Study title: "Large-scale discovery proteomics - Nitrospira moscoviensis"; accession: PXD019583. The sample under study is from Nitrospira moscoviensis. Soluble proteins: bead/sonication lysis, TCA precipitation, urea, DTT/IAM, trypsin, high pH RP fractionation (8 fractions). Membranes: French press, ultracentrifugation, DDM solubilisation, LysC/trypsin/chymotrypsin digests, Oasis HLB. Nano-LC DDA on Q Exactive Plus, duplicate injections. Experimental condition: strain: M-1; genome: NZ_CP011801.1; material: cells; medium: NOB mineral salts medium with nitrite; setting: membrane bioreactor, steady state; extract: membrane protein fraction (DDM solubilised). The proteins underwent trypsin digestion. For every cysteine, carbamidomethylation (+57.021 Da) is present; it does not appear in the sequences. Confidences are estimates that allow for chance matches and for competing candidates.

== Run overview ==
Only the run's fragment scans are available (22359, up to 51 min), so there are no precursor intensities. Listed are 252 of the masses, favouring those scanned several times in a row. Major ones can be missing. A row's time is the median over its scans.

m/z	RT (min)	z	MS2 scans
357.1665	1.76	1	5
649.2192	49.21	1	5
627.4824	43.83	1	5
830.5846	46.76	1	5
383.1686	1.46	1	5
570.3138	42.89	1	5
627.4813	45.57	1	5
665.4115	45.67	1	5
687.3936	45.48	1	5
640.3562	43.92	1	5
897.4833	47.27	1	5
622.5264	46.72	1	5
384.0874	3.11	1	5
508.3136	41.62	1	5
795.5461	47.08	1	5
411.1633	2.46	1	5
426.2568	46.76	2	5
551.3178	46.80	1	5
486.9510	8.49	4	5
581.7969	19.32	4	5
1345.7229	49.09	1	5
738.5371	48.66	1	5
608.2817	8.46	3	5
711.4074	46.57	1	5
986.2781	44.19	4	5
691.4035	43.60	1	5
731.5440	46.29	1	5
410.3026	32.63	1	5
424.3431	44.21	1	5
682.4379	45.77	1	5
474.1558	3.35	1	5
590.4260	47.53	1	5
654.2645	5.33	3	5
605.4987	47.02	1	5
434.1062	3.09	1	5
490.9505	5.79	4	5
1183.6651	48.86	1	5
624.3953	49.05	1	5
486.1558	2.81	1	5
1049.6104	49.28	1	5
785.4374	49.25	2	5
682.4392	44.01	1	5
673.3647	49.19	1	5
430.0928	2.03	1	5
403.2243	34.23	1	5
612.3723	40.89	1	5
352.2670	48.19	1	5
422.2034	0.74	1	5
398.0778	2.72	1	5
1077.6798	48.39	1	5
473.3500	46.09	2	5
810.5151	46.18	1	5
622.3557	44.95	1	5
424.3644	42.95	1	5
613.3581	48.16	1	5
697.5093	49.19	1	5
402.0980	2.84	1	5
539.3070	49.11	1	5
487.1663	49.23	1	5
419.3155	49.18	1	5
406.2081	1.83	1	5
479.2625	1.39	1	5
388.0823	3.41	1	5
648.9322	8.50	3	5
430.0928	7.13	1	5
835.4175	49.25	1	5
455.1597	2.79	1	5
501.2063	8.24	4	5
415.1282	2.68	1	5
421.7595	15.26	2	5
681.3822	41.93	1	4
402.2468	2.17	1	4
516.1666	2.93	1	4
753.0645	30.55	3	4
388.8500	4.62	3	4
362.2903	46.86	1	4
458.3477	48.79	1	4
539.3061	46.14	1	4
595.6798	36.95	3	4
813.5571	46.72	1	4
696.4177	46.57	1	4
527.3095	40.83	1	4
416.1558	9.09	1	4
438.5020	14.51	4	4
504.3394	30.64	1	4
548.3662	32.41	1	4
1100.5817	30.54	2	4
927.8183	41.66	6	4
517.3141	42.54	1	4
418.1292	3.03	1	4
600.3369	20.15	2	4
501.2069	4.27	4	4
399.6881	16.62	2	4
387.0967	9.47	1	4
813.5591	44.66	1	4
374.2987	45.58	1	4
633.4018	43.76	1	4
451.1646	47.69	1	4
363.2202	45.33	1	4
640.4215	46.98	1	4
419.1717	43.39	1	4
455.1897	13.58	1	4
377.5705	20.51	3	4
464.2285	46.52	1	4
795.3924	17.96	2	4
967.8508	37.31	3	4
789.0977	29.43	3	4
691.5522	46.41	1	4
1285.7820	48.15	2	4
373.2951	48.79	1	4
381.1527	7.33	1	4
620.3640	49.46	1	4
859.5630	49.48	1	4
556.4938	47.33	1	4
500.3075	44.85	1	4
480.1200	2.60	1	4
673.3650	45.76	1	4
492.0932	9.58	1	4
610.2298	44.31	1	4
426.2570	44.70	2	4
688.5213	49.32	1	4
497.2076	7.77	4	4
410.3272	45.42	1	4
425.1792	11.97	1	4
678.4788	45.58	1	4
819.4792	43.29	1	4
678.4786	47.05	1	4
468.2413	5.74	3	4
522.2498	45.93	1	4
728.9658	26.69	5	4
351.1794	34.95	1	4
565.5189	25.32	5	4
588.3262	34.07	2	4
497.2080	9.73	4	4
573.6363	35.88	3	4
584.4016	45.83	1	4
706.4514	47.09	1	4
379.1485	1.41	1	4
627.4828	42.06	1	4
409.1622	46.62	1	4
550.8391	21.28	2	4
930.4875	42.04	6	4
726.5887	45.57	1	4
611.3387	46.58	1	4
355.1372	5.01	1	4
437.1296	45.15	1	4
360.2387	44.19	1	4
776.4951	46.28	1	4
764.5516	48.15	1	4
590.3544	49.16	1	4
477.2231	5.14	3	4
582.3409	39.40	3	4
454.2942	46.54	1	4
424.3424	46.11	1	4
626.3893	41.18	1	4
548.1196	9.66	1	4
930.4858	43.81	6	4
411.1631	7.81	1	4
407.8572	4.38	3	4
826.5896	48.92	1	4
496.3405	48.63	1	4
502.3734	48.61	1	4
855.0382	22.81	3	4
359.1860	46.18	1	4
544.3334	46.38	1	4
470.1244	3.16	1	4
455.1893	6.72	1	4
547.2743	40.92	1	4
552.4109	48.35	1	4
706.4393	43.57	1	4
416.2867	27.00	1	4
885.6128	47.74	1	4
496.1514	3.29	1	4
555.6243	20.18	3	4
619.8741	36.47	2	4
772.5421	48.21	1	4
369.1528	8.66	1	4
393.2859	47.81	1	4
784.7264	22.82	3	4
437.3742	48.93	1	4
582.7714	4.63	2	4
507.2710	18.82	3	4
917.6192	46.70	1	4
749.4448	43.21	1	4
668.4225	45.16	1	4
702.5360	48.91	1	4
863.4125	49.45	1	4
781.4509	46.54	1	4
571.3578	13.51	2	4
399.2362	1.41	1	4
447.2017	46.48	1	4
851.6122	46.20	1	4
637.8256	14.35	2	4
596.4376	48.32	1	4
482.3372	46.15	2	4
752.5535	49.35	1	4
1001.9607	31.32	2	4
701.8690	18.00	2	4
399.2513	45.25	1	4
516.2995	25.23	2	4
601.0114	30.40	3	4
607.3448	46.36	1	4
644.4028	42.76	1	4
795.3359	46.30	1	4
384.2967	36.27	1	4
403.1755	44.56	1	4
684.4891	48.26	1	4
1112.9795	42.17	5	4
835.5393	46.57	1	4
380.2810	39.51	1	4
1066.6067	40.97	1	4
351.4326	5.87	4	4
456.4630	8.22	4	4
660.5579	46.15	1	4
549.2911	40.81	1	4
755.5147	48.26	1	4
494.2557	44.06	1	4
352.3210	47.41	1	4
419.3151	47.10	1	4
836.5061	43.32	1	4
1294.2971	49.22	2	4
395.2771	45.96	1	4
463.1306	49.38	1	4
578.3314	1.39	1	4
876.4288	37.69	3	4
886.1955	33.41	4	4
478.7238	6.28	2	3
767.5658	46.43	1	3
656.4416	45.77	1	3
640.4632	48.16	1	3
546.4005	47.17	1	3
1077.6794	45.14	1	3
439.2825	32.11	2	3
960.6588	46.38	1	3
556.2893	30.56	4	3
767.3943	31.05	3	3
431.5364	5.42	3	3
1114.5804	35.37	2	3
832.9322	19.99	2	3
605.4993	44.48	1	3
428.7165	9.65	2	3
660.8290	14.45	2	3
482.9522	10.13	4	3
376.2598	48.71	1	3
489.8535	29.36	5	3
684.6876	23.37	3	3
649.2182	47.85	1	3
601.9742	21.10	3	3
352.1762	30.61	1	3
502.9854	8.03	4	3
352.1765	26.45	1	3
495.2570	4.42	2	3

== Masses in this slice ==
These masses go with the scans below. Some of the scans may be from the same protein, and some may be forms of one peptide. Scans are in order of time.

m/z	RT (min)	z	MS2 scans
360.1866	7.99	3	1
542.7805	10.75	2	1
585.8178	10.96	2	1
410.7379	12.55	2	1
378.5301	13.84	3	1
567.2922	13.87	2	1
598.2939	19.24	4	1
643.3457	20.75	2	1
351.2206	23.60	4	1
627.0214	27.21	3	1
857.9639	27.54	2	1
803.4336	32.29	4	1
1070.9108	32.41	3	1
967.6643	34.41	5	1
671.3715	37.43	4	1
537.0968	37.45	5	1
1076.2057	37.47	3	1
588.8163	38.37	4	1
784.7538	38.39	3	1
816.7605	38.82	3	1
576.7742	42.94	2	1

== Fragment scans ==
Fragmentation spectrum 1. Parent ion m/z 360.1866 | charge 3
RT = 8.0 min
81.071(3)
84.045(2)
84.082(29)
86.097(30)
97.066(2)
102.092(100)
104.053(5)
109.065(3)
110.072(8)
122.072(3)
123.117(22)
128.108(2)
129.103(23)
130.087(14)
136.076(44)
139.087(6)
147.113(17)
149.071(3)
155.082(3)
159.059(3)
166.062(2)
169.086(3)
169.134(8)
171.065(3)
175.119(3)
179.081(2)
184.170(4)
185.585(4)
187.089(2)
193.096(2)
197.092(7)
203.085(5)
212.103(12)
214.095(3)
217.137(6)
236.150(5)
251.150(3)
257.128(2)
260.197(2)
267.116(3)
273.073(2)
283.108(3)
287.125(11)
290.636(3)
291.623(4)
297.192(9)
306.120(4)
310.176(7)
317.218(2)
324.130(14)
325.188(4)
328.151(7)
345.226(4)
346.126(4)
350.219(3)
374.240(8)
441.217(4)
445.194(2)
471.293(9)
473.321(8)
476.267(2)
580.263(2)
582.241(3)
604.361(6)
Peak assignments:
147.11 → y1
476.27 → y4
604.36 → y5
129.10 → y1-H2O
130.09 → y1-NH3
84.05 → imm(E-H2O)
84.08 → imm(K-NH3)
86.10 → imm(L/I)
104.05 → imm(M)
First choice: DLDMKETVK
Assignment confidence: 90%
Protein: Pup deamidase/depupylase (dop, A0A0K2GGI6)

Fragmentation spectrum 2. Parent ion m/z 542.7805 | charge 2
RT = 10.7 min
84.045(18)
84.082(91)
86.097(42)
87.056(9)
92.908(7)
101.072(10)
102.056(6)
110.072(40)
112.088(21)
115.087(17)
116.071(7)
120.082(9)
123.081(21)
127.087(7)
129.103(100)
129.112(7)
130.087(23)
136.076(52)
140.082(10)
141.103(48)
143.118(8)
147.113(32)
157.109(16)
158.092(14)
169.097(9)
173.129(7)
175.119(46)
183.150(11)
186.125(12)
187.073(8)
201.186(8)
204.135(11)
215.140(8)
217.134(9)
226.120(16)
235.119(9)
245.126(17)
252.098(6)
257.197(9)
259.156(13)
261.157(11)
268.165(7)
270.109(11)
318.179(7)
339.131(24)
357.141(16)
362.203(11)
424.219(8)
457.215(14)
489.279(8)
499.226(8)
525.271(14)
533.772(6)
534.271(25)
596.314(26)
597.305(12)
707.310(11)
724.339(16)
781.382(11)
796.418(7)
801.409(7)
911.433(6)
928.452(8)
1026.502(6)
Peak assignments:
175.12 → y1
489.28 → y4
781.38 → y6
928.45 → y7
724.34 → b5
157.11 → y1-H2O
158.09 → y1-NH3
245.13 → y2-NH3
911.43 → y7-NH3
707.31 → b5-NH3
129.11 → a1
533.77 → precursor-H2O²⁺
534.27 → precursor-NH3²⁺
84.05 → imm(E-H2O)
101.07 → imm(Q)
102.06 → imm(E)
112.09 → imm(R-NH3)
120.08 → imm(F)
136.08 → imm(Y)
First choice: RFYEQVSR
Assignment confidence: 99%
Protein: Putative Acyltransferase (NITMOv2_0358, A0A0K2G7E9)

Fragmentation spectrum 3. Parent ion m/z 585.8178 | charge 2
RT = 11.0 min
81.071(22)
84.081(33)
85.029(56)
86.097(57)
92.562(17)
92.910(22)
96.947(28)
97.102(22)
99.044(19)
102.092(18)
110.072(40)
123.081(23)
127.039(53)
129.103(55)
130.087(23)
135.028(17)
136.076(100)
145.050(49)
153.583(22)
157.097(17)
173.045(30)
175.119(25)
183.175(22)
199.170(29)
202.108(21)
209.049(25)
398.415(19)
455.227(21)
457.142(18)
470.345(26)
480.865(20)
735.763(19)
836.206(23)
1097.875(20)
Peak assignments: no ion series assigned
First choice: no confident match

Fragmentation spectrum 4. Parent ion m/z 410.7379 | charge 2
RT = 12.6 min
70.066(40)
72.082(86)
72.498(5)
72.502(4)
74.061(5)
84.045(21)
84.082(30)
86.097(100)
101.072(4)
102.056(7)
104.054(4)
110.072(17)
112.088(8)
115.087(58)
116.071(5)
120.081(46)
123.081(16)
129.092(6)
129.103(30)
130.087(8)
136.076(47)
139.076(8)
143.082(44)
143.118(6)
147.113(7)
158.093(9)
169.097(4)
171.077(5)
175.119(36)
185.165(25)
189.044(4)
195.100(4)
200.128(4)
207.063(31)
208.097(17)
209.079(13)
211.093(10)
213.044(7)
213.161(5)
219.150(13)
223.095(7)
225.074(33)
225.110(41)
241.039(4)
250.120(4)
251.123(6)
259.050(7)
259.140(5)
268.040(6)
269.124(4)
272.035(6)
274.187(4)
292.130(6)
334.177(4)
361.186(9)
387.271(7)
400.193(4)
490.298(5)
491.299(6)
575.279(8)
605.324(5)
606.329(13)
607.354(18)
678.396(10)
Peak assignments:
175.12 → y1
274.19 → y2
387.27 → y3
607.35 → y5
678.40 → y6
143.08 → b2
158.09 → y1-NH3
115.09 → a2
185.17 → internal LV-CO
213.16 → internal LV
292.13 → internal AGY
334.18 → internal GYL
72.08 → imm(V)
86.10 → imm(L/I)
112.09 → imm(R-NH3)
136.08 → imm(Y)
First choice: AAAGYLVR
Assignment confidence: 98%
Protein: Putative Ribonuclease Z (NITMOv2_0470, A0A0K2G7H4)

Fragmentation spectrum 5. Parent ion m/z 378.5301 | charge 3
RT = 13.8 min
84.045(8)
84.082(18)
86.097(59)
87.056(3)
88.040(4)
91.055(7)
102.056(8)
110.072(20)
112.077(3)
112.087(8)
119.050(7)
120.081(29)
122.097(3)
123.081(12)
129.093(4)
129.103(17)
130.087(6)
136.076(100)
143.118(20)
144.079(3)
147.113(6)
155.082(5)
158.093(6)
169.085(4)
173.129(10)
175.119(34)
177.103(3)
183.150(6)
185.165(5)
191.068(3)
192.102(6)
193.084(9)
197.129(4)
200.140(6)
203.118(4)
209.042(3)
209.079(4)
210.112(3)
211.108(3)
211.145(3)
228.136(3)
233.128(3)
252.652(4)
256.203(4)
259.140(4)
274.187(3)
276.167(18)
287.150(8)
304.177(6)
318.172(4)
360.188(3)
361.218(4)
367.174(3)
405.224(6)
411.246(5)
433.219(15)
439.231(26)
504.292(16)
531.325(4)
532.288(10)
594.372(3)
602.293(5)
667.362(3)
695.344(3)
Peak assignments:
175.12 → y1
276.17 → y2
439.23 → y3
602.29 → y4
304.18 → b2
433.22 → b3
532.29 → b4
158.09 → y1-NH3
259.14 → y2-NH3
287.15 → b2-NH3
144.08 → b2-NH3²⁺
405.22 → a3
504.29 → a4
84.05 → imm(E-H2O)
102.06 → imm(E)
112.09 → imm(R-NH3)
120.08 → imm(F)
136.08 → imm(Y)
First choice: FREVYYTR
Assignment confidence: 99%
Protein: LPS-assembly protein LptD (NITMOv2_1443, A0A0K2GA99)

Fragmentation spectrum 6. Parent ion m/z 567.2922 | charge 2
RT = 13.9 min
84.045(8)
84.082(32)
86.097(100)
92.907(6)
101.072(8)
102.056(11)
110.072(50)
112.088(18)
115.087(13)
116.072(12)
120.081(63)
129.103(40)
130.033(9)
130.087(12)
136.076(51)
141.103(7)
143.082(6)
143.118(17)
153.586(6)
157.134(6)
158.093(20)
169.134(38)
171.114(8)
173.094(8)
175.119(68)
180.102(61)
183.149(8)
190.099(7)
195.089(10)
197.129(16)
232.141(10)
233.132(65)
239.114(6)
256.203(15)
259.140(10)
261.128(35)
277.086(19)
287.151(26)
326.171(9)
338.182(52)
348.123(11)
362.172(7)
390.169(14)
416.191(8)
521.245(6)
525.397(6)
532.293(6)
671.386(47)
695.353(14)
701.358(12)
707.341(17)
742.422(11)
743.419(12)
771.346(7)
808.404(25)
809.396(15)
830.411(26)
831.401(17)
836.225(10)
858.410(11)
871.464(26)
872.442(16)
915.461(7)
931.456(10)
Peak assignments:
175.12 → y1
701.36 → y5
830.41 → y6
532.29 → b4
695.35 → b5
858.41 → b6
158.09 → y1-NH3
259.14 → y2-NH3
287.15 → b2-NH3
416.19 → b3-NH3
84.05 → imm(E-H2O)
102.06 → imm(E)
112.09 → imm(R-NH3)
120.08 → imm(F)
136.08 → imm(Y)
First choice: FREVYYTR
Assignment confidence: 99%
Protein: LPS-assembly protein LptD (NITMOv2_1443, A0A0K2GA99)
Likely co-fragmented peptide: IM(ox)EAPTQLGR (2+), giving y2 232.14, b2 261.13, b3 390.17, y6 671.39, y7 742.42, y8 871.46

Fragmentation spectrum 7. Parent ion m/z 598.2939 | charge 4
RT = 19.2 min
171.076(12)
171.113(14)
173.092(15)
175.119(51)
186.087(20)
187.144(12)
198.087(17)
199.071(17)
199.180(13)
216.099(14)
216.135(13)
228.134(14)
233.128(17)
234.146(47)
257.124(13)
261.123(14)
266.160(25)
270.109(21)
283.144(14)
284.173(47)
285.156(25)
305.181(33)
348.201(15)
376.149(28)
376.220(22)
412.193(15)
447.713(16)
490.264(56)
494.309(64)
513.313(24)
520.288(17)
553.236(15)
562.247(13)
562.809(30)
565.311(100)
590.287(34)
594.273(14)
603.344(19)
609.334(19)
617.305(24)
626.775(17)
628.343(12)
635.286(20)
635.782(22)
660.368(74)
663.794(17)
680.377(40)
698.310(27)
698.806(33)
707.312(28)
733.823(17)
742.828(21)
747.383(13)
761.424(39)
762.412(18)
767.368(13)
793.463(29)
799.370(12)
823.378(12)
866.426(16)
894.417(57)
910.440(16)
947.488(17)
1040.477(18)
Peak assignments:
234.15 → y2
305.18 → y3
376.22 → y4
490.26 → y5
603.34 → y6
660.37 → y7
761.42 → y8
947.49 → y9
285.16 → b3
894.42 → b16²⁺
216.14 → y2-H2O
257.12 → internal NAA
First choice: GVQSSEGQHRETFWTGINAASK
Assignment confidence: 90%
Protein: LPS-assembly protein LptD (NITMOv2_1443, A0A0K2GA99)

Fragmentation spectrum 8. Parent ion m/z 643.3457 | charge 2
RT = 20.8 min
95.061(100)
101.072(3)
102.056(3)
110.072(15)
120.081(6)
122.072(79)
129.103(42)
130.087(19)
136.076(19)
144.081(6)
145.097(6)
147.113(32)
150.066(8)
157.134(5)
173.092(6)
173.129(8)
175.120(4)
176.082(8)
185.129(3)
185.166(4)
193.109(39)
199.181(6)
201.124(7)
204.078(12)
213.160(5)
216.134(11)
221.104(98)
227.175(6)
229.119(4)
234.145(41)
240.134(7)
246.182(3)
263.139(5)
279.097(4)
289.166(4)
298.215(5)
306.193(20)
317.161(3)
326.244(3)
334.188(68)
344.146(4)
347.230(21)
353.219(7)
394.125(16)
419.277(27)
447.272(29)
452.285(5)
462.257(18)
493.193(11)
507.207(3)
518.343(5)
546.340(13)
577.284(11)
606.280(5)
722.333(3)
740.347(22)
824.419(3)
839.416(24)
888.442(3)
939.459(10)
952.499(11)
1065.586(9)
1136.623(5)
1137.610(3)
Peak assignments: no ion series assigned
First choice: not identified

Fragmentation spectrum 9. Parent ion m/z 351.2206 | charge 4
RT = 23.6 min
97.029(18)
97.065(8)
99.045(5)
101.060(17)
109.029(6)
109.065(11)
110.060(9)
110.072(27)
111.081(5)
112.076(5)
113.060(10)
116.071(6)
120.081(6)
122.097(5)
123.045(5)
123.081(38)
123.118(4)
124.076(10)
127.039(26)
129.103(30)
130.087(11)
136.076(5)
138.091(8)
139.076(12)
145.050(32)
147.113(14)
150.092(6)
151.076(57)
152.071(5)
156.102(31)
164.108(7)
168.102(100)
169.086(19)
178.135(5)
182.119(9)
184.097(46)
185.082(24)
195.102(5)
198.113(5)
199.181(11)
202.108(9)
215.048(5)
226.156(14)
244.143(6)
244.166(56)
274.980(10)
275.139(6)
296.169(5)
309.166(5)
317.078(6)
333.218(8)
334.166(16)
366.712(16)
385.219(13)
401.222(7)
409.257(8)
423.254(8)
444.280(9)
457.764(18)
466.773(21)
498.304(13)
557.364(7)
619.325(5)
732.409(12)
Peak assignments:
147.11 → y1
244.17 → y2
444.28 → y4
557.36 → y5
498.30 → b4
423.25 → b7²⁺
129.10 → y1-H2O
130.09 → y1-NH3
226.16 → y2-H2O
199.18 → a2
110.07 → imm(H)
First choice: LIDRLPHLSLPK
Assignment confidence: 90%
Protein: Serine aminopeptidase S33 domain-containing protein (NITMOv2_4550, A0A0K2GJ96)

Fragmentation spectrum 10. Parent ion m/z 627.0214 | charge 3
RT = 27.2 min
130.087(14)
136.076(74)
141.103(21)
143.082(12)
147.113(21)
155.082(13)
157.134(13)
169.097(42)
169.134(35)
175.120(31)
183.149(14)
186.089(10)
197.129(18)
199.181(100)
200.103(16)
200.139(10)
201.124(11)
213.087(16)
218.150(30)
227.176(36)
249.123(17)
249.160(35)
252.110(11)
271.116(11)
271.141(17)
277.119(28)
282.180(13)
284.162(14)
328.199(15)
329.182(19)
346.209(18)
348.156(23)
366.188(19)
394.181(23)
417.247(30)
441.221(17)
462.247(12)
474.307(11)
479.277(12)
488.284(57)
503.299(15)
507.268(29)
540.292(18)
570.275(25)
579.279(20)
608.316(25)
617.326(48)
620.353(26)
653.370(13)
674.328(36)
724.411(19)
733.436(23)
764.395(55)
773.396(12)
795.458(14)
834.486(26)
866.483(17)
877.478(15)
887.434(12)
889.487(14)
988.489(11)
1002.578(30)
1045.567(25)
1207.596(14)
Peak assignments:
147.11 → y1
218.15 → y2
346.21 → y3
417.25 → y4
488.28 → y5
617.33 → y6
764.40 → y7
877.48 → y8
1045.57 → y10
227.18 → b2
620.35 → b6
733.44 → b7
834.49 → b8
1002.58 → b10
130.09 → y1-NH3
200.14 → y2-H2O
201.12 → y2-NH3
328.20 → y3-H2O
329.18 → y3-NH3
199.18 → a2
271.14 → internal AAQ
282.18 → internal PAI
348.16 → internal FEA
394.18 → internal AANH
First choice: LLAANHLTPAIFEAAQAK
Assignment confidence: 99%
Protein: Putative Peptidyl-prolyl cis-trans isomerase D (NITMOv2_0866, A0A0K2G8J9)

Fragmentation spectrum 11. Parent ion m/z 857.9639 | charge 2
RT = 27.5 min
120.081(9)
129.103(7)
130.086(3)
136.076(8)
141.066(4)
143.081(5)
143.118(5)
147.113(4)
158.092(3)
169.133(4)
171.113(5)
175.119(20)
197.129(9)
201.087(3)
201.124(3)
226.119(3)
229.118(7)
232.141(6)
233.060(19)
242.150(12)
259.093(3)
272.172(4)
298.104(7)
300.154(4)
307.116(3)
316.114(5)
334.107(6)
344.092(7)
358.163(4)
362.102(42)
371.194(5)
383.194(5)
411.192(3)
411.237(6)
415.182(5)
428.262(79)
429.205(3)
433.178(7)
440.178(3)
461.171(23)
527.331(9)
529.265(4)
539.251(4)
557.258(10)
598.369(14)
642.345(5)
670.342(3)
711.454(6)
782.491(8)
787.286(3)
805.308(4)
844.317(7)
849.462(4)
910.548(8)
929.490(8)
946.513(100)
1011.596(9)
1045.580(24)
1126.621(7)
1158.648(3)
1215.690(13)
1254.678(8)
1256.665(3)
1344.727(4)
Peak assignments: no ion series assigned
First choice: none found

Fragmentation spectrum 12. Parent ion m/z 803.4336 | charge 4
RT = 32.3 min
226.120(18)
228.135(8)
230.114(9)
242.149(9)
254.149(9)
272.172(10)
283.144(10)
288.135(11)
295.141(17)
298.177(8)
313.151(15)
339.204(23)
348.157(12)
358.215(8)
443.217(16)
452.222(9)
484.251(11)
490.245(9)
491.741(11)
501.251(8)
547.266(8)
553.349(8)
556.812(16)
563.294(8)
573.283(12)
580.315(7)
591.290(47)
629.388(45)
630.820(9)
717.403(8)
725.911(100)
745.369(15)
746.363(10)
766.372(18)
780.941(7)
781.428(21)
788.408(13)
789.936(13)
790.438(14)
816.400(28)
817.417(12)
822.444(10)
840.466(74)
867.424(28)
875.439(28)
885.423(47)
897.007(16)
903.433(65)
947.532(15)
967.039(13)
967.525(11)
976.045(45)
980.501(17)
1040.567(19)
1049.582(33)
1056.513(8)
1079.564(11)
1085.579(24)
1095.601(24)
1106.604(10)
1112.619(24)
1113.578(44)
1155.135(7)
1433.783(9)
Peak assignments:
629.39 → y5
1112.62 → y10
556.81 → y10²⁺
725.91 → y13²⁺
789.94 → y14²⁺
840.47 → y15²⁺
897.01 → y16²⁺
947.53 → y17²⁺
976.05 → y18²⁺
1049.58 → y19²⁺
490.25 → b4
591.29 → b5
745.37 → b7
816.40 → b8
903.43 → b9
452.22 → b9²⁺
1113.58 → b11
630.82 → b12²⁺
1095.60 → y10-NH3
1433.78 → y13-NH3
717.40 → y13-NH3²⁺
780.94 → y14-H2O²⁺
781.43 → y14-NH3²⁺
967.04 → y18-H2O²⁺
967.53 → y18-NH3²⁺
1040.57 → y19-H2O²⁺
573.28 → b5-H2O
885.42 → b9-H2O
443.22 → b9-H2O²⁺
491.74 → b10-H2O²⁺
563.29 → a5
788.41 → a8
875.44 → a9
1085.58 → a11
226.12 → internal QP
230.11 → internal TQ
242.15 → internal LQ
298.18 → internal SPL
313.15 → internal PGAS
339.20 → internal QPL
358.22 → internal PLF
790.44 → y14²⁺ M+1
First choice: ARDFTPGASPLFGTLTQPLQPATVDIQGRR
Assignment confidence: 90%
Protein: LPS-assembly protein LptD (NITMOv2_1443, A0A0K2GA99)

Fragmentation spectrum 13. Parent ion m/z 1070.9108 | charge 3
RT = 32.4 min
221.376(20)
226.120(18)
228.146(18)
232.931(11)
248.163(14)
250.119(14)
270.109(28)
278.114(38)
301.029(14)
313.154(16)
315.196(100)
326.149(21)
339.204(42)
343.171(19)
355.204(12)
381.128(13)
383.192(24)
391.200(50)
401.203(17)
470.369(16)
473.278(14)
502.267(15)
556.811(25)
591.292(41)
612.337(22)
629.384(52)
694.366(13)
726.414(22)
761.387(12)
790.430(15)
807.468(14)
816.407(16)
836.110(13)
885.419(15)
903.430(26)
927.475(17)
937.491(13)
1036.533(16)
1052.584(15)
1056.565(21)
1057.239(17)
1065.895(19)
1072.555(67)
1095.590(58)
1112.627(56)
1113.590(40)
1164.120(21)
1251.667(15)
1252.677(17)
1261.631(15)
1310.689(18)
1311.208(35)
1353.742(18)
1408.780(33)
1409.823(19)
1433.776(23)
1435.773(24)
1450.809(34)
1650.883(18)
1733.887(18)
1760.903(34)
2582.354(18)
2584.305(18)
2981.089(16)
The same neutral mass as scan 12, at another charge and at about the same time. Recurring here: scan 12's b5, b8, b9, b11, y5, y10 and y10²⁺.
Peak assignments:
629.38 → y5
315.20 → y5²⁺
1112.63 → y10
556.81 → y10²⁺
1353.74 → y12
1450.81 → y13
1310.69 → y25²⁺
228.15 → b2
343.17 → b3
591.29 → b5
816.41 → b8
903.43 → b9
1113.59 → b11
1760.90 → b17
2582.35 → b25
726.41 → y6-H2O
1095.59 → y10-NH3
612.34 → y11-NH3²⁺
1433.78 → y13-NH3
326.15 → b3-NH3
885.42 → b9-H2O
226.12 → internal QP
339.20 → internal QPL
First choice: ARDFTPGASPLFGTLTQPLQPATVDIQGRR
Assignment confidence: 90%
Protein: LPS-assembly protein LptD (NITMOv2_1443, A0A0K2GA99)

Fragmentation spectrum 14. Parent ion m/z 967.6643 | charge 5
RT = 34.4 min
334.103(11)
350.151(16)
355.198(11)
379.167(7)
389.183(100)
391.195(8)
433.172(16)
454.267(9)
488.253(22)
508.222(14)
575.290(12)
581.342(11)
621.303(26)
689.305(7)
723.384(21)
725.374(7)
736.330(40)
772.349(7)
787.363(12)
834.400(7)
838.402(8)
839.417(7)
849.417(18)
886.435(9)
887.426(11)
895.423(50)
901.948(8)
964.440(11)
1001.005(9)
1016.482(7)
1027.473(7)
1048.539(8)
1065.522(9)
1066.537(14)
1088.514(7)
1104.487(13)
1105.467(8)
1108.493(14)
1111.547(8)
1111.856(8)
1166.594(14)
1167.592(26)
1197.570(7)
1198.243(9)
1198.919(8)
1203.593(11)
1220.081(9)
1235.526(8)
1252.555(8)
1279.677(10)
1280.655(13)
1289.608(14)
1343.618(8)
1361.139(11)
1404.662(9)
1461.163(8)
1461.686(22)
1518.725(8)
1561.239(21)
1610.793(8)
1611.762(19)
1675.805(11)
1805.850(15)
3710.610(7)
Peak assignments: no ion series assigned
First choice: none found

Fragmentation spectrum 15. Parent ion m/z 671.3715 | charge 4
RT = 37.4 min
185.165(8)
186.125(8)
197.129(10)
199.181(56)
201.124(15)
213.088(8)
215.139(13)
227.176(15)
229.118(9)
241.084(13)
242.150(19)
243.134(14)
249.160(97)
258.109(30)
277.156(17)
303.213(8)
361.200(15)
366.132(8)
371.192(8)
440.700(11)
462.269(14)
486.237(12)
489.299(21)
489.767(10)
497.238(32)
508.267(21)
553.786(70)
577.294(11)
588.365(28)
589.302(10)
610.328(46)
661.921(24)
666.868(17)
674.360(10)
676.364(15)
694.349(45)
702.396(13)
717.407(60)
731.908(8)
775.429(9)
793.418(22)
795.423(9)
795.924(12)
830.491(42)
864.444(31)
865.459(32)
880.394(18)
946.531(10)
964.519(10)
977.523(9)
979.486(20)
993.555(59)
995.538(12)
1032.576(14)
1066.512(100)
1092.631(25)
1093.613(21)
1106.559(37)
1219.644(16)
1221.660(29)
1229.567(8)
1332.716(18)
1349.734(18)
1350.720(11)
Peak assignments:
303.21 → y2
489.30 → y3
588.37 → y4
717.41 → y5
830.49 → y6
993.56 → y7
1092.63 → y8
1221.66 → y9
1349.73 → y10
731.91 → y11²⁺
227.18 → b2
977.52 → b9
1106.56 → b10
553.79 → b10²⁺
1219.64 → b11
610.33 → b11²⁺
1332.72 → b12
666.87 → b12²⁺
795.42 → b14²⁺
199.18 → a2
201.12 → internal EV-CO
215.14 → internal EL-CO
229.12 → internal EV
242.15 → internal LQ
243.13 → internal EL
249.16 → internal YL-CO
258.11 → internal QE
277.16 → internal YL
371.19 → internal LQE
795.92 → b14²⁺ M+1
First choice: ILGHREEAAELLQEVYLEVWRK isolated at M+1
Assignment confidence: 99%
Protein: Putative RNA polymerase sigma factor, sigma-24-like protein (NITMOv2_2457, A0A0K2GD37)

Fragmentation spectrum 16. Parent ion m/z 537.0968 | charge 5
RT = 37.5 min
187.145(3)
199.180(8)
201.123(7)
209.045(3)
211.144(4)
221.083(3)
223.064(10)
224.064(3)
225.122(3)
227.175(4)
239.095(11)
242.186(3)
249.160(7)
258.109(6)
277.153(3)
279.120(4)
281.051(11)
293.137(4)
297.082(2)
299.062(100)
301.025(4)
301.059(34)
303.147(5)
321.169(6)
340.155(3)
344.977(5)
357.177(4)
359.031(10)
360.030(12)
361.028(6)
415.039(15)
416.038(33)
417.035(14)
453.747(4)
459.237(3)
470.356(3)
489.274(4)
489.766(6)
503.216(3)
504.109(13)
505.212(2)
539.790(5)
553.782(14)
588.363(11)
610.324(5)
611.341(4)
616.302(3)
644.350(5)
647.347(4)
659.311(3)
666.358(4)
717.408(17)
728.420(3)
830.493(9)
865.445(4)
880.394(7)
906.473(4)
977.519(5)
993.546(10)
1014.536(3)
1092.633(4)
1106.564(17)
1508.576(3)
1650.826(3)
Peak assignments:
588.36 → y4
717.41 → y5
830.49 → y6
993.55 → y7
1092.63 → y8
611.34 → y9²⁺
227.18 → b2
906.47 → b8
453.75 → b8²⁺
977.52 → b9
1106.56 → b10
553.78 → b10²⁺
610.32 → b11²⁺
666.36 → y10-H2O²⁺
199.18 → a2
357.18 → internal QEV
First choice: ILGHREEAAELLQEVYLEVWRK
Assignment confidence: 99%
Protein: Putative RNA polymerase sigma factor, sigma-24-like protein (NITMOv2_2457, A0A0K2GD37)

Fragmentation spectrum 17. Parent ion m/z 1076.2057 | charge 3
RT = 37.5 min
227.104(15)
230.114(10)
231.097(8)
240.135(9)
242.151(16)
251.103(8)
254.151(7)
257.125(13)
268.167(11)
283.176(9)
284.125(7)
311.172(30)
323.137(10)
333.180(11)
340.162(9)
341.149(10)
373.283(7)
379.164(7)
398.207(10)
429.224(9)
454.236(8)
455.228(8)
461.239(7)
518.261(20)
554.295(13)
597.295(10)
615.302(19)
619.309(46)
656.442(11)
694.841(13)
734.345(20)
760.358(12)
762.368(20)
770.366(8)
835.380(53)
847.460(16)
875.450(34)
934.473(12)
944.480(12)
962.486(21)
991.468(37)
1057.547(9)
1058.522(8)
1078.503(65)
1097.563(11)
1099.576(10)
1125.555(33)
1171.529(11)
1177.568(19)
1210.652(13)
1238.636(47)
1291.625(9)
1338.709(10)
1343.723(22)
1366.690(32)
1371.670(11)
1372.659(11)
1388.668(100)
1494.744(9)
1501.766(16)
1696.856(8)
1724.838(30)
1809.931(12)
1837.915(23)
Peak assignments:
333.18 → y3
461.24 → y4
518.26 → y5
619.31 → y6
734.35 → y7
835.38 → y8
991.47 → y10
1078.50 → y11
1177.57 → y12
1291.63 → y13
1388.67 → y14
694.84 → y14²⁺
1501.77 → y15
429.22 → b4
615.30 → b5
762.37 → b6
875.45 → b7
962.49 → b8
1125.56 → b9
1238.64 → b10
1366.69 → b11
1494.74 → b12
1724.84 → b14
1837.92 → b15
597.30 → b5-H2O
944.48 → b8-H2O
847.46 → a7
1097.56 → a9
1696.86 → a14
1809.93 → a15
230.11 → internal QT
231.10 → internal TE
242.15 → internal LQ
251.10 → internal SY
257.13 → internal QQ
311.17 → internal PNV
398.21 → internal PNVS
455.23 → internal PNVSG
554.30 → internal PNVSGV
First choice: SRGQWFLSYLQQTELPNVSGVTDTGQDAK isolated at M+1
Assignment confidence: 99%
Protein: LPS-assembly protein LptD (NITMOv2_1443, A0A0K2GA99)

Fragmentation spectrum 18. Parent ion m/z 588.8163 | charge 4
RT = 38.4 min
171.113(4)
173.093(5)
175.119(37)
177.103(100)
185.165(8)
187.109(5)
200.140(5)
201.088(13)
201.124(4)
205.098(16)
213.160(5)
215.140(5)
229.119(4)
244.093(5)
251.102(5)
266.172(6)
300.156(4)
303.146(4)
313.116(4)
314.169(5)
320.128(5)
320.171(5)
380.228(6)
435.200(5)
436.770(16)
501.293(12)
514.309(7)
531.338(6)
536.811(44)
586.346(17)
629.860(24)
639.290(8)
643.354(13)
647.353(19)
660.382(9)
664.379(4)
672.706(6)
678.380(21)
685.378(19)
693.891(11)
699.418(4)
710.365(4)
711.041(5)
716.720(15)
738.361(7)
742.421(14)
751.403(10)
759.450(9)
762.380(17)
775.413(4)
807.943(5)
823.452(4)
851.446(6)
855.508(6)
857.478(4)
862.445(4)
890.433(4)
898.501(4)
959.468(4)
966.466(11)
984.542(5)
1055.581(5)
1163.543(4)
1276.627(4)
Peak assignments:
175.12 → y1
531.34 → y4
266.17 → y4²⁺
660.38 → y5
759.45 → y6
380.23 → y6²⁺
436.77 → y7²⁺
501.29 → y8²⁺
536.81 → y9²⁺
586.35 → y10²⁺
629.86 → y11²⁺
693.89 → y12²⁺
751.40 → y13²⁺
807.94 → y14²⁺
857.48 → y15²⁺
678.38 → y17³⁺
716.72 → y18³⁺
205.10 → b2
320.13 → b3
639.29 → b5
738.36 → b6
851.45 → b7
966.47 → b8
514.31 → y4-NH3
643.35 → y5-NH3
742.42 → y6-NH3
855.51 → y7-NH3
984.54 → y8-NH3
1055.58 → y9-NH3
685.38 → y12-NH3²⁺
1163.54 → b10-H2O
177.10 → a2
710.37 → a6
823.45 → a7
171.11 → internal VA
173.09 → internal AE-CO
185.17 → internal VL-CO
187.11 → internal SV
201.09 → internal AE
201.12 → internal TV
213.16 → internal VL
229.12 → internal LD
244.09 → internal DQ
300.16 → internal VAE
314.17 → internal AEI
320.17 → internal YR
435.20 → internal DYR
First choice: GFDYRVLDQSVAEIVETVRR
Assignment confidence: 99%
Protein: Small ribosomal subunit protein uS10 (rpsJ, A0A0K2G9K4)

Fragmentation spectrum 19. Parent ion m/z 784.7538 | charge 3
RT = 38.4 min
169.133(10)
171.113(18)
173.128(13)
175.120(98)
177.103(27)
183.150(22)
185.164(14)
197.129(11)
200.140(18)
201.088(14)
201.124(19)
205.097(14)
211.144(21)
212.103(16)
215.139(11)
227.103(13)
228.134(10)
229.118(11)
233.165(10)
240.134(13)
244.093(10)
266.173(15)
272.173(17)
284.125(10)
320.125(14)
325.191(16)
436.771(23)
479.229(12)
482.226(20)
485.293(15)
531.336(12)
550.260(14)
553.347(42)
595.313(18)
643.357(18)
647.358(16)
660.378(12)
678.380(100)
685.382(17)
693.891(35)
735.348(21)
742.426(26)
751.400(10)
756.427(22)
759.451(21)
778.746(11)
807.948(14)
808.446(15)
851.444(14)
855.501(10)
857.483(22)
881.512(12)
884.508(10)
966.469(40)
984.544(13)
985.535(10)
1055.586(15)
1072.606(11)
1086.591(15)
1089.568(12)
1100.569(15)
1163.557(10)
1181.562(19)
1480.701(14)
Same neutral mass as scan 18, at another charge and at about the same time. Recurring here: that scan's y5, y6, y7²⁺, y12²⁺, y13²⁺, y14²⁺, y15²⁺ and y17³⁺.
Peak assignments:
175.12 → y1
531.34 → y4
266.17 → y4²⁺
660.38 → y5
759.45 → y6
436.77 → y7²⁺
1072.61 → y9
693.89 → y12²⁺
751.40 → y13²⁺
807.95 → y14²⁺
857.48 → y15²⁺
678.38 → y17³⁺
205.10 → b2
320.13 → b3
851.44 → b7
966.47 → b8
1181.56 → b10
1480.70 → b13
1089.57 → b19²⁺
643.36 → y5-NH3
742.43 → y6-NH3
855.50 → y7-NH3
984.54 → y8-NH3
1055.59 → y9-NH3
685.38 → y12-NH3²⁺
1163.56 → b10-H2O
177.10 → a2
778.75 → precursor-H2O³⁺
171.11 → internal VA
173.13 → internal TV-CO
201.09 → internal AE
201.12 → internal TV
229.12 → internal LD
244.09 → internal DQ
808.45 → y14²⁺ M+1
First choice: GFDYRVLDQSVAEIVETVRR
Assignment confidence: 99%
Protein: Small ribosomal subunit protein uS10 (rpsJ, A0A0K2G9K4)

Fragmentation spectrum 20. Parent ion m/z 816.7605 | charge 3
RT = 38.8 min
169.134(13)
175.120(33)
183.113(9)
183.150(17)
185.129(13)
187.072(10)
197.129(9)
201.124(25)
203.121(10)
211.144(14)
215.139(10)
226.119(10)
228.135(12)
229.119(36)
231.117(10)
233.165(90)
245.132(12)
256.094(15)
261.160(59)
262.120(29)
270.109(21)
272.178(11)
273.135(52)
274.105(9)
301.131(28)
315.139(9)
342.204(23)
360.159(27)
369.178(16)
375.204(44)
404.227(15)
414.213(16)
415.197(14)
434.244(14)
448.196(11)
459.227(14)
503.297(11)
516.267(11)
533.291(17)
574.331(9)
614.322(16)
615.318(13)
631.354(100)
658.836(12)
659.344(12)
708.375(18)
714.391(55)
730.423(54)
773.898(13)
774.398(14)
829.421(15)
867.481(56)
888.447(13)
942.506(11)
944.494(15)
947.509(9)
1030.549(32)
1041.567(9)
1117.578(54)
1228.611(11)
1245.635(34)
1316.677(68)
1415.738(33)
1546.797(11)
Peak assignments:
175.12 → y1
404.23 → y3
503.30 → y4
574.33 → y5
631.35 → y6
730.42 → y7
867.48 → y8
434.24 → y8²⁺
1030.55 → y9
1117.58 → y10
1245.64 → y11
1316.68 → y12
658.84 → y12²⁺
1415.74 → y13
708.38 → y13²⁺
1546.80 → y14
773.90 → y14²⁺
944.49 → y17²⁺
261.16 → b2
375.20 → b3
614.32 → y6-NH3
1228.61 → y11-NH3
233.17 → a2
201.12 → internal LD-CO
203.12 → internal MV-CO
228.14 → internal VQ
229.12 → internal LD
231.12 → internal MV
245.13 → internal LM
262.12 → internal FN
273.14 → internal NW-CO
301.13 → internal NW
342.20 → internal LDL
360.16 → internal DLM
414.21 → internal NWL
415.20 → internal WLD
448.20 → internal FNW
459.23 → internal DLMV
659.34 → y12²⁺ M+1
774.40 → y14²⁺ M+1
First choice: LFNWLDLMVAQSYHVGAVQTR
Assignment confidence: 99%
Protein: LPS-assembly protein LptD (NITMOv2_1443, A0A0K2GA99)

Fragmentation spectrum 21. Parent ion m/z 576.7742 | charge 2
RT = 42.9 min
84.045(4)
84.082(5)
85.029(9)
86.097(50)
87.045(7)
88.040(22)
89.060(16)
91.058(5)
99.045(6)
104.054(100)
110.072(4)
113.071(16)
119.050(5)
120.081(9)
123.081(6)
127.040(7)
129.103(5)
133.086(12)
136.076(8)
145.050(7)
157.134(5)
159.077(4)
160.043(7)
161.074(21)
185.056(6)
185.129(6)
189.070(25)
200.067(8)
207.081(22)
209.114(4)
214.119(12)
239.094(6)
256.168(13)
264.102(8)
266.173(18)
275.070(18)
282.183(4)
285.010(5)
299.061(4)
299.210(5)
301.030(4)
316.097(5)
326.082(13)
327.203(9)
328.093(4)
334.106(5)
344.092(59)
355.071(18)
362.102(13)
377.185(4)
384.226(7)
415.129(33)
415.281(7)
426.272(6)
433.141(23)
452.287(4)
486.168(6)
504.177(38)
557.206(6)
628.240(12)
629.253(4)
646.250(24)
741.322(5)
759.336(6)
Peak assignments: no ion series assigned
First choice: no peptide assigned

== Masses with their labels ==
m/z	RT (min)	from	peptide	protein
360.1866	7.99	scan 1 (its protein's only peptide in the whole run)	DLDMKETVK	dop (rests on one peptide)
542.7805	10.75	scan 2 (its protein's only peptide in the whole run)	RFYEQVSR	Putative Acyltransferase (A0A0K2G7E9) (rests on one peptide)
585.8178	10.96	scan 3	not assigned	-
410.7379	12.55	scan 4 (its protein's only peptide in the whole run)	AAAGYLVR	Putative Ribonuclease Z (A0A0K2G7H4) (rests on one peptide)
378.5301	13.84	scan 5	FREVYYTR	LPS-assembly protein LptD (A0A0K2GA99)
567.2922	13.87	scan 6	FREVYYTR	LPS-assembly protein LptD (A0A0K2GA99)
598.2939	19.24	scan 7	GVQSSEGQHRETFWTGINAASK	LPS-assembly protein LptD (A0A0K2GA99)
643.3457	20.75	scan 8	not assigned	-
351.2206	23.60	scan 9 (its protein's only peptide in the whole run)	LIDRLPHLSLPK	Serine aminopeptidase S33 domain-containing protein (A0A0K2GJ96) (rests on one peptide)
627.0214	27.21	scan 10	LLAANHLTPAIFEAAQAK	Putative Peptidyl-prolyl cis-trans isomerase D (A0A0K2G8J9)
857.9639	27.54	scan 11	not assigned	-
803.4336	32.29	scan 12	ARDFTPGASPLFGTLTQPLQPATVDIQGRR	LPS-assembly protein LptD (A0A0K2GA99)
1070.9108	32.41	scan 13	ARDFTPGASPLFGTLTQPLQPATVDIQGRR	LPS-assembly protein LptD (A0A0K2GA99)
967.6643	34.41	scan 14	not assigned	-
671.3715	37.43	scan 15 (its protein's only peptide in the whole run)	ILGHREEAAELLQEVYLEVWRK isolated at M+1	Putative RNA polymerase sigma factor, sigma-24-like protein (A0A0K2GD37) (rests on one peptide)
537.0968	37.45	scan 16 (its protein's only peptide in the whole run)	ILGHREEAAELLQEVYLEVWRK	Putative RNA polymerase sigma factor, sigma-24-like protein (A0A0K2GD37) (rests on one peptide)
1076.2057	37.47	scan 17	SRGQWFLSYLQQTELPNVSGVTDTGQDAK isolated at M+1	LPS-assembly protein LptD (A0A0K2GA99)
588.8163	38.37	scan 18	GFDYRVLDQSVAEIVETVRR	rpsJ
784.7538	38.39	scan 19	GFDYRVLDQSVAEIVETVRR	rpsJ
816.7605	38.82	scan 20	LFNWLDLMVAQSYHVGAVQTR	LPS-assembly protein LptD (A0A0K2GA99)
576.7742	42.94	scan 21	not assigned	-

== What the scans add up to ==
- Scans 5, 6, 7, 12, 13, 17 and 20: 5 peptides of LPS-assembly protein LptD (NITMOv2_1443, A0A0K2GA99). These scans cover residues 268-296, 444-473 and 538-588 of its 813 residues.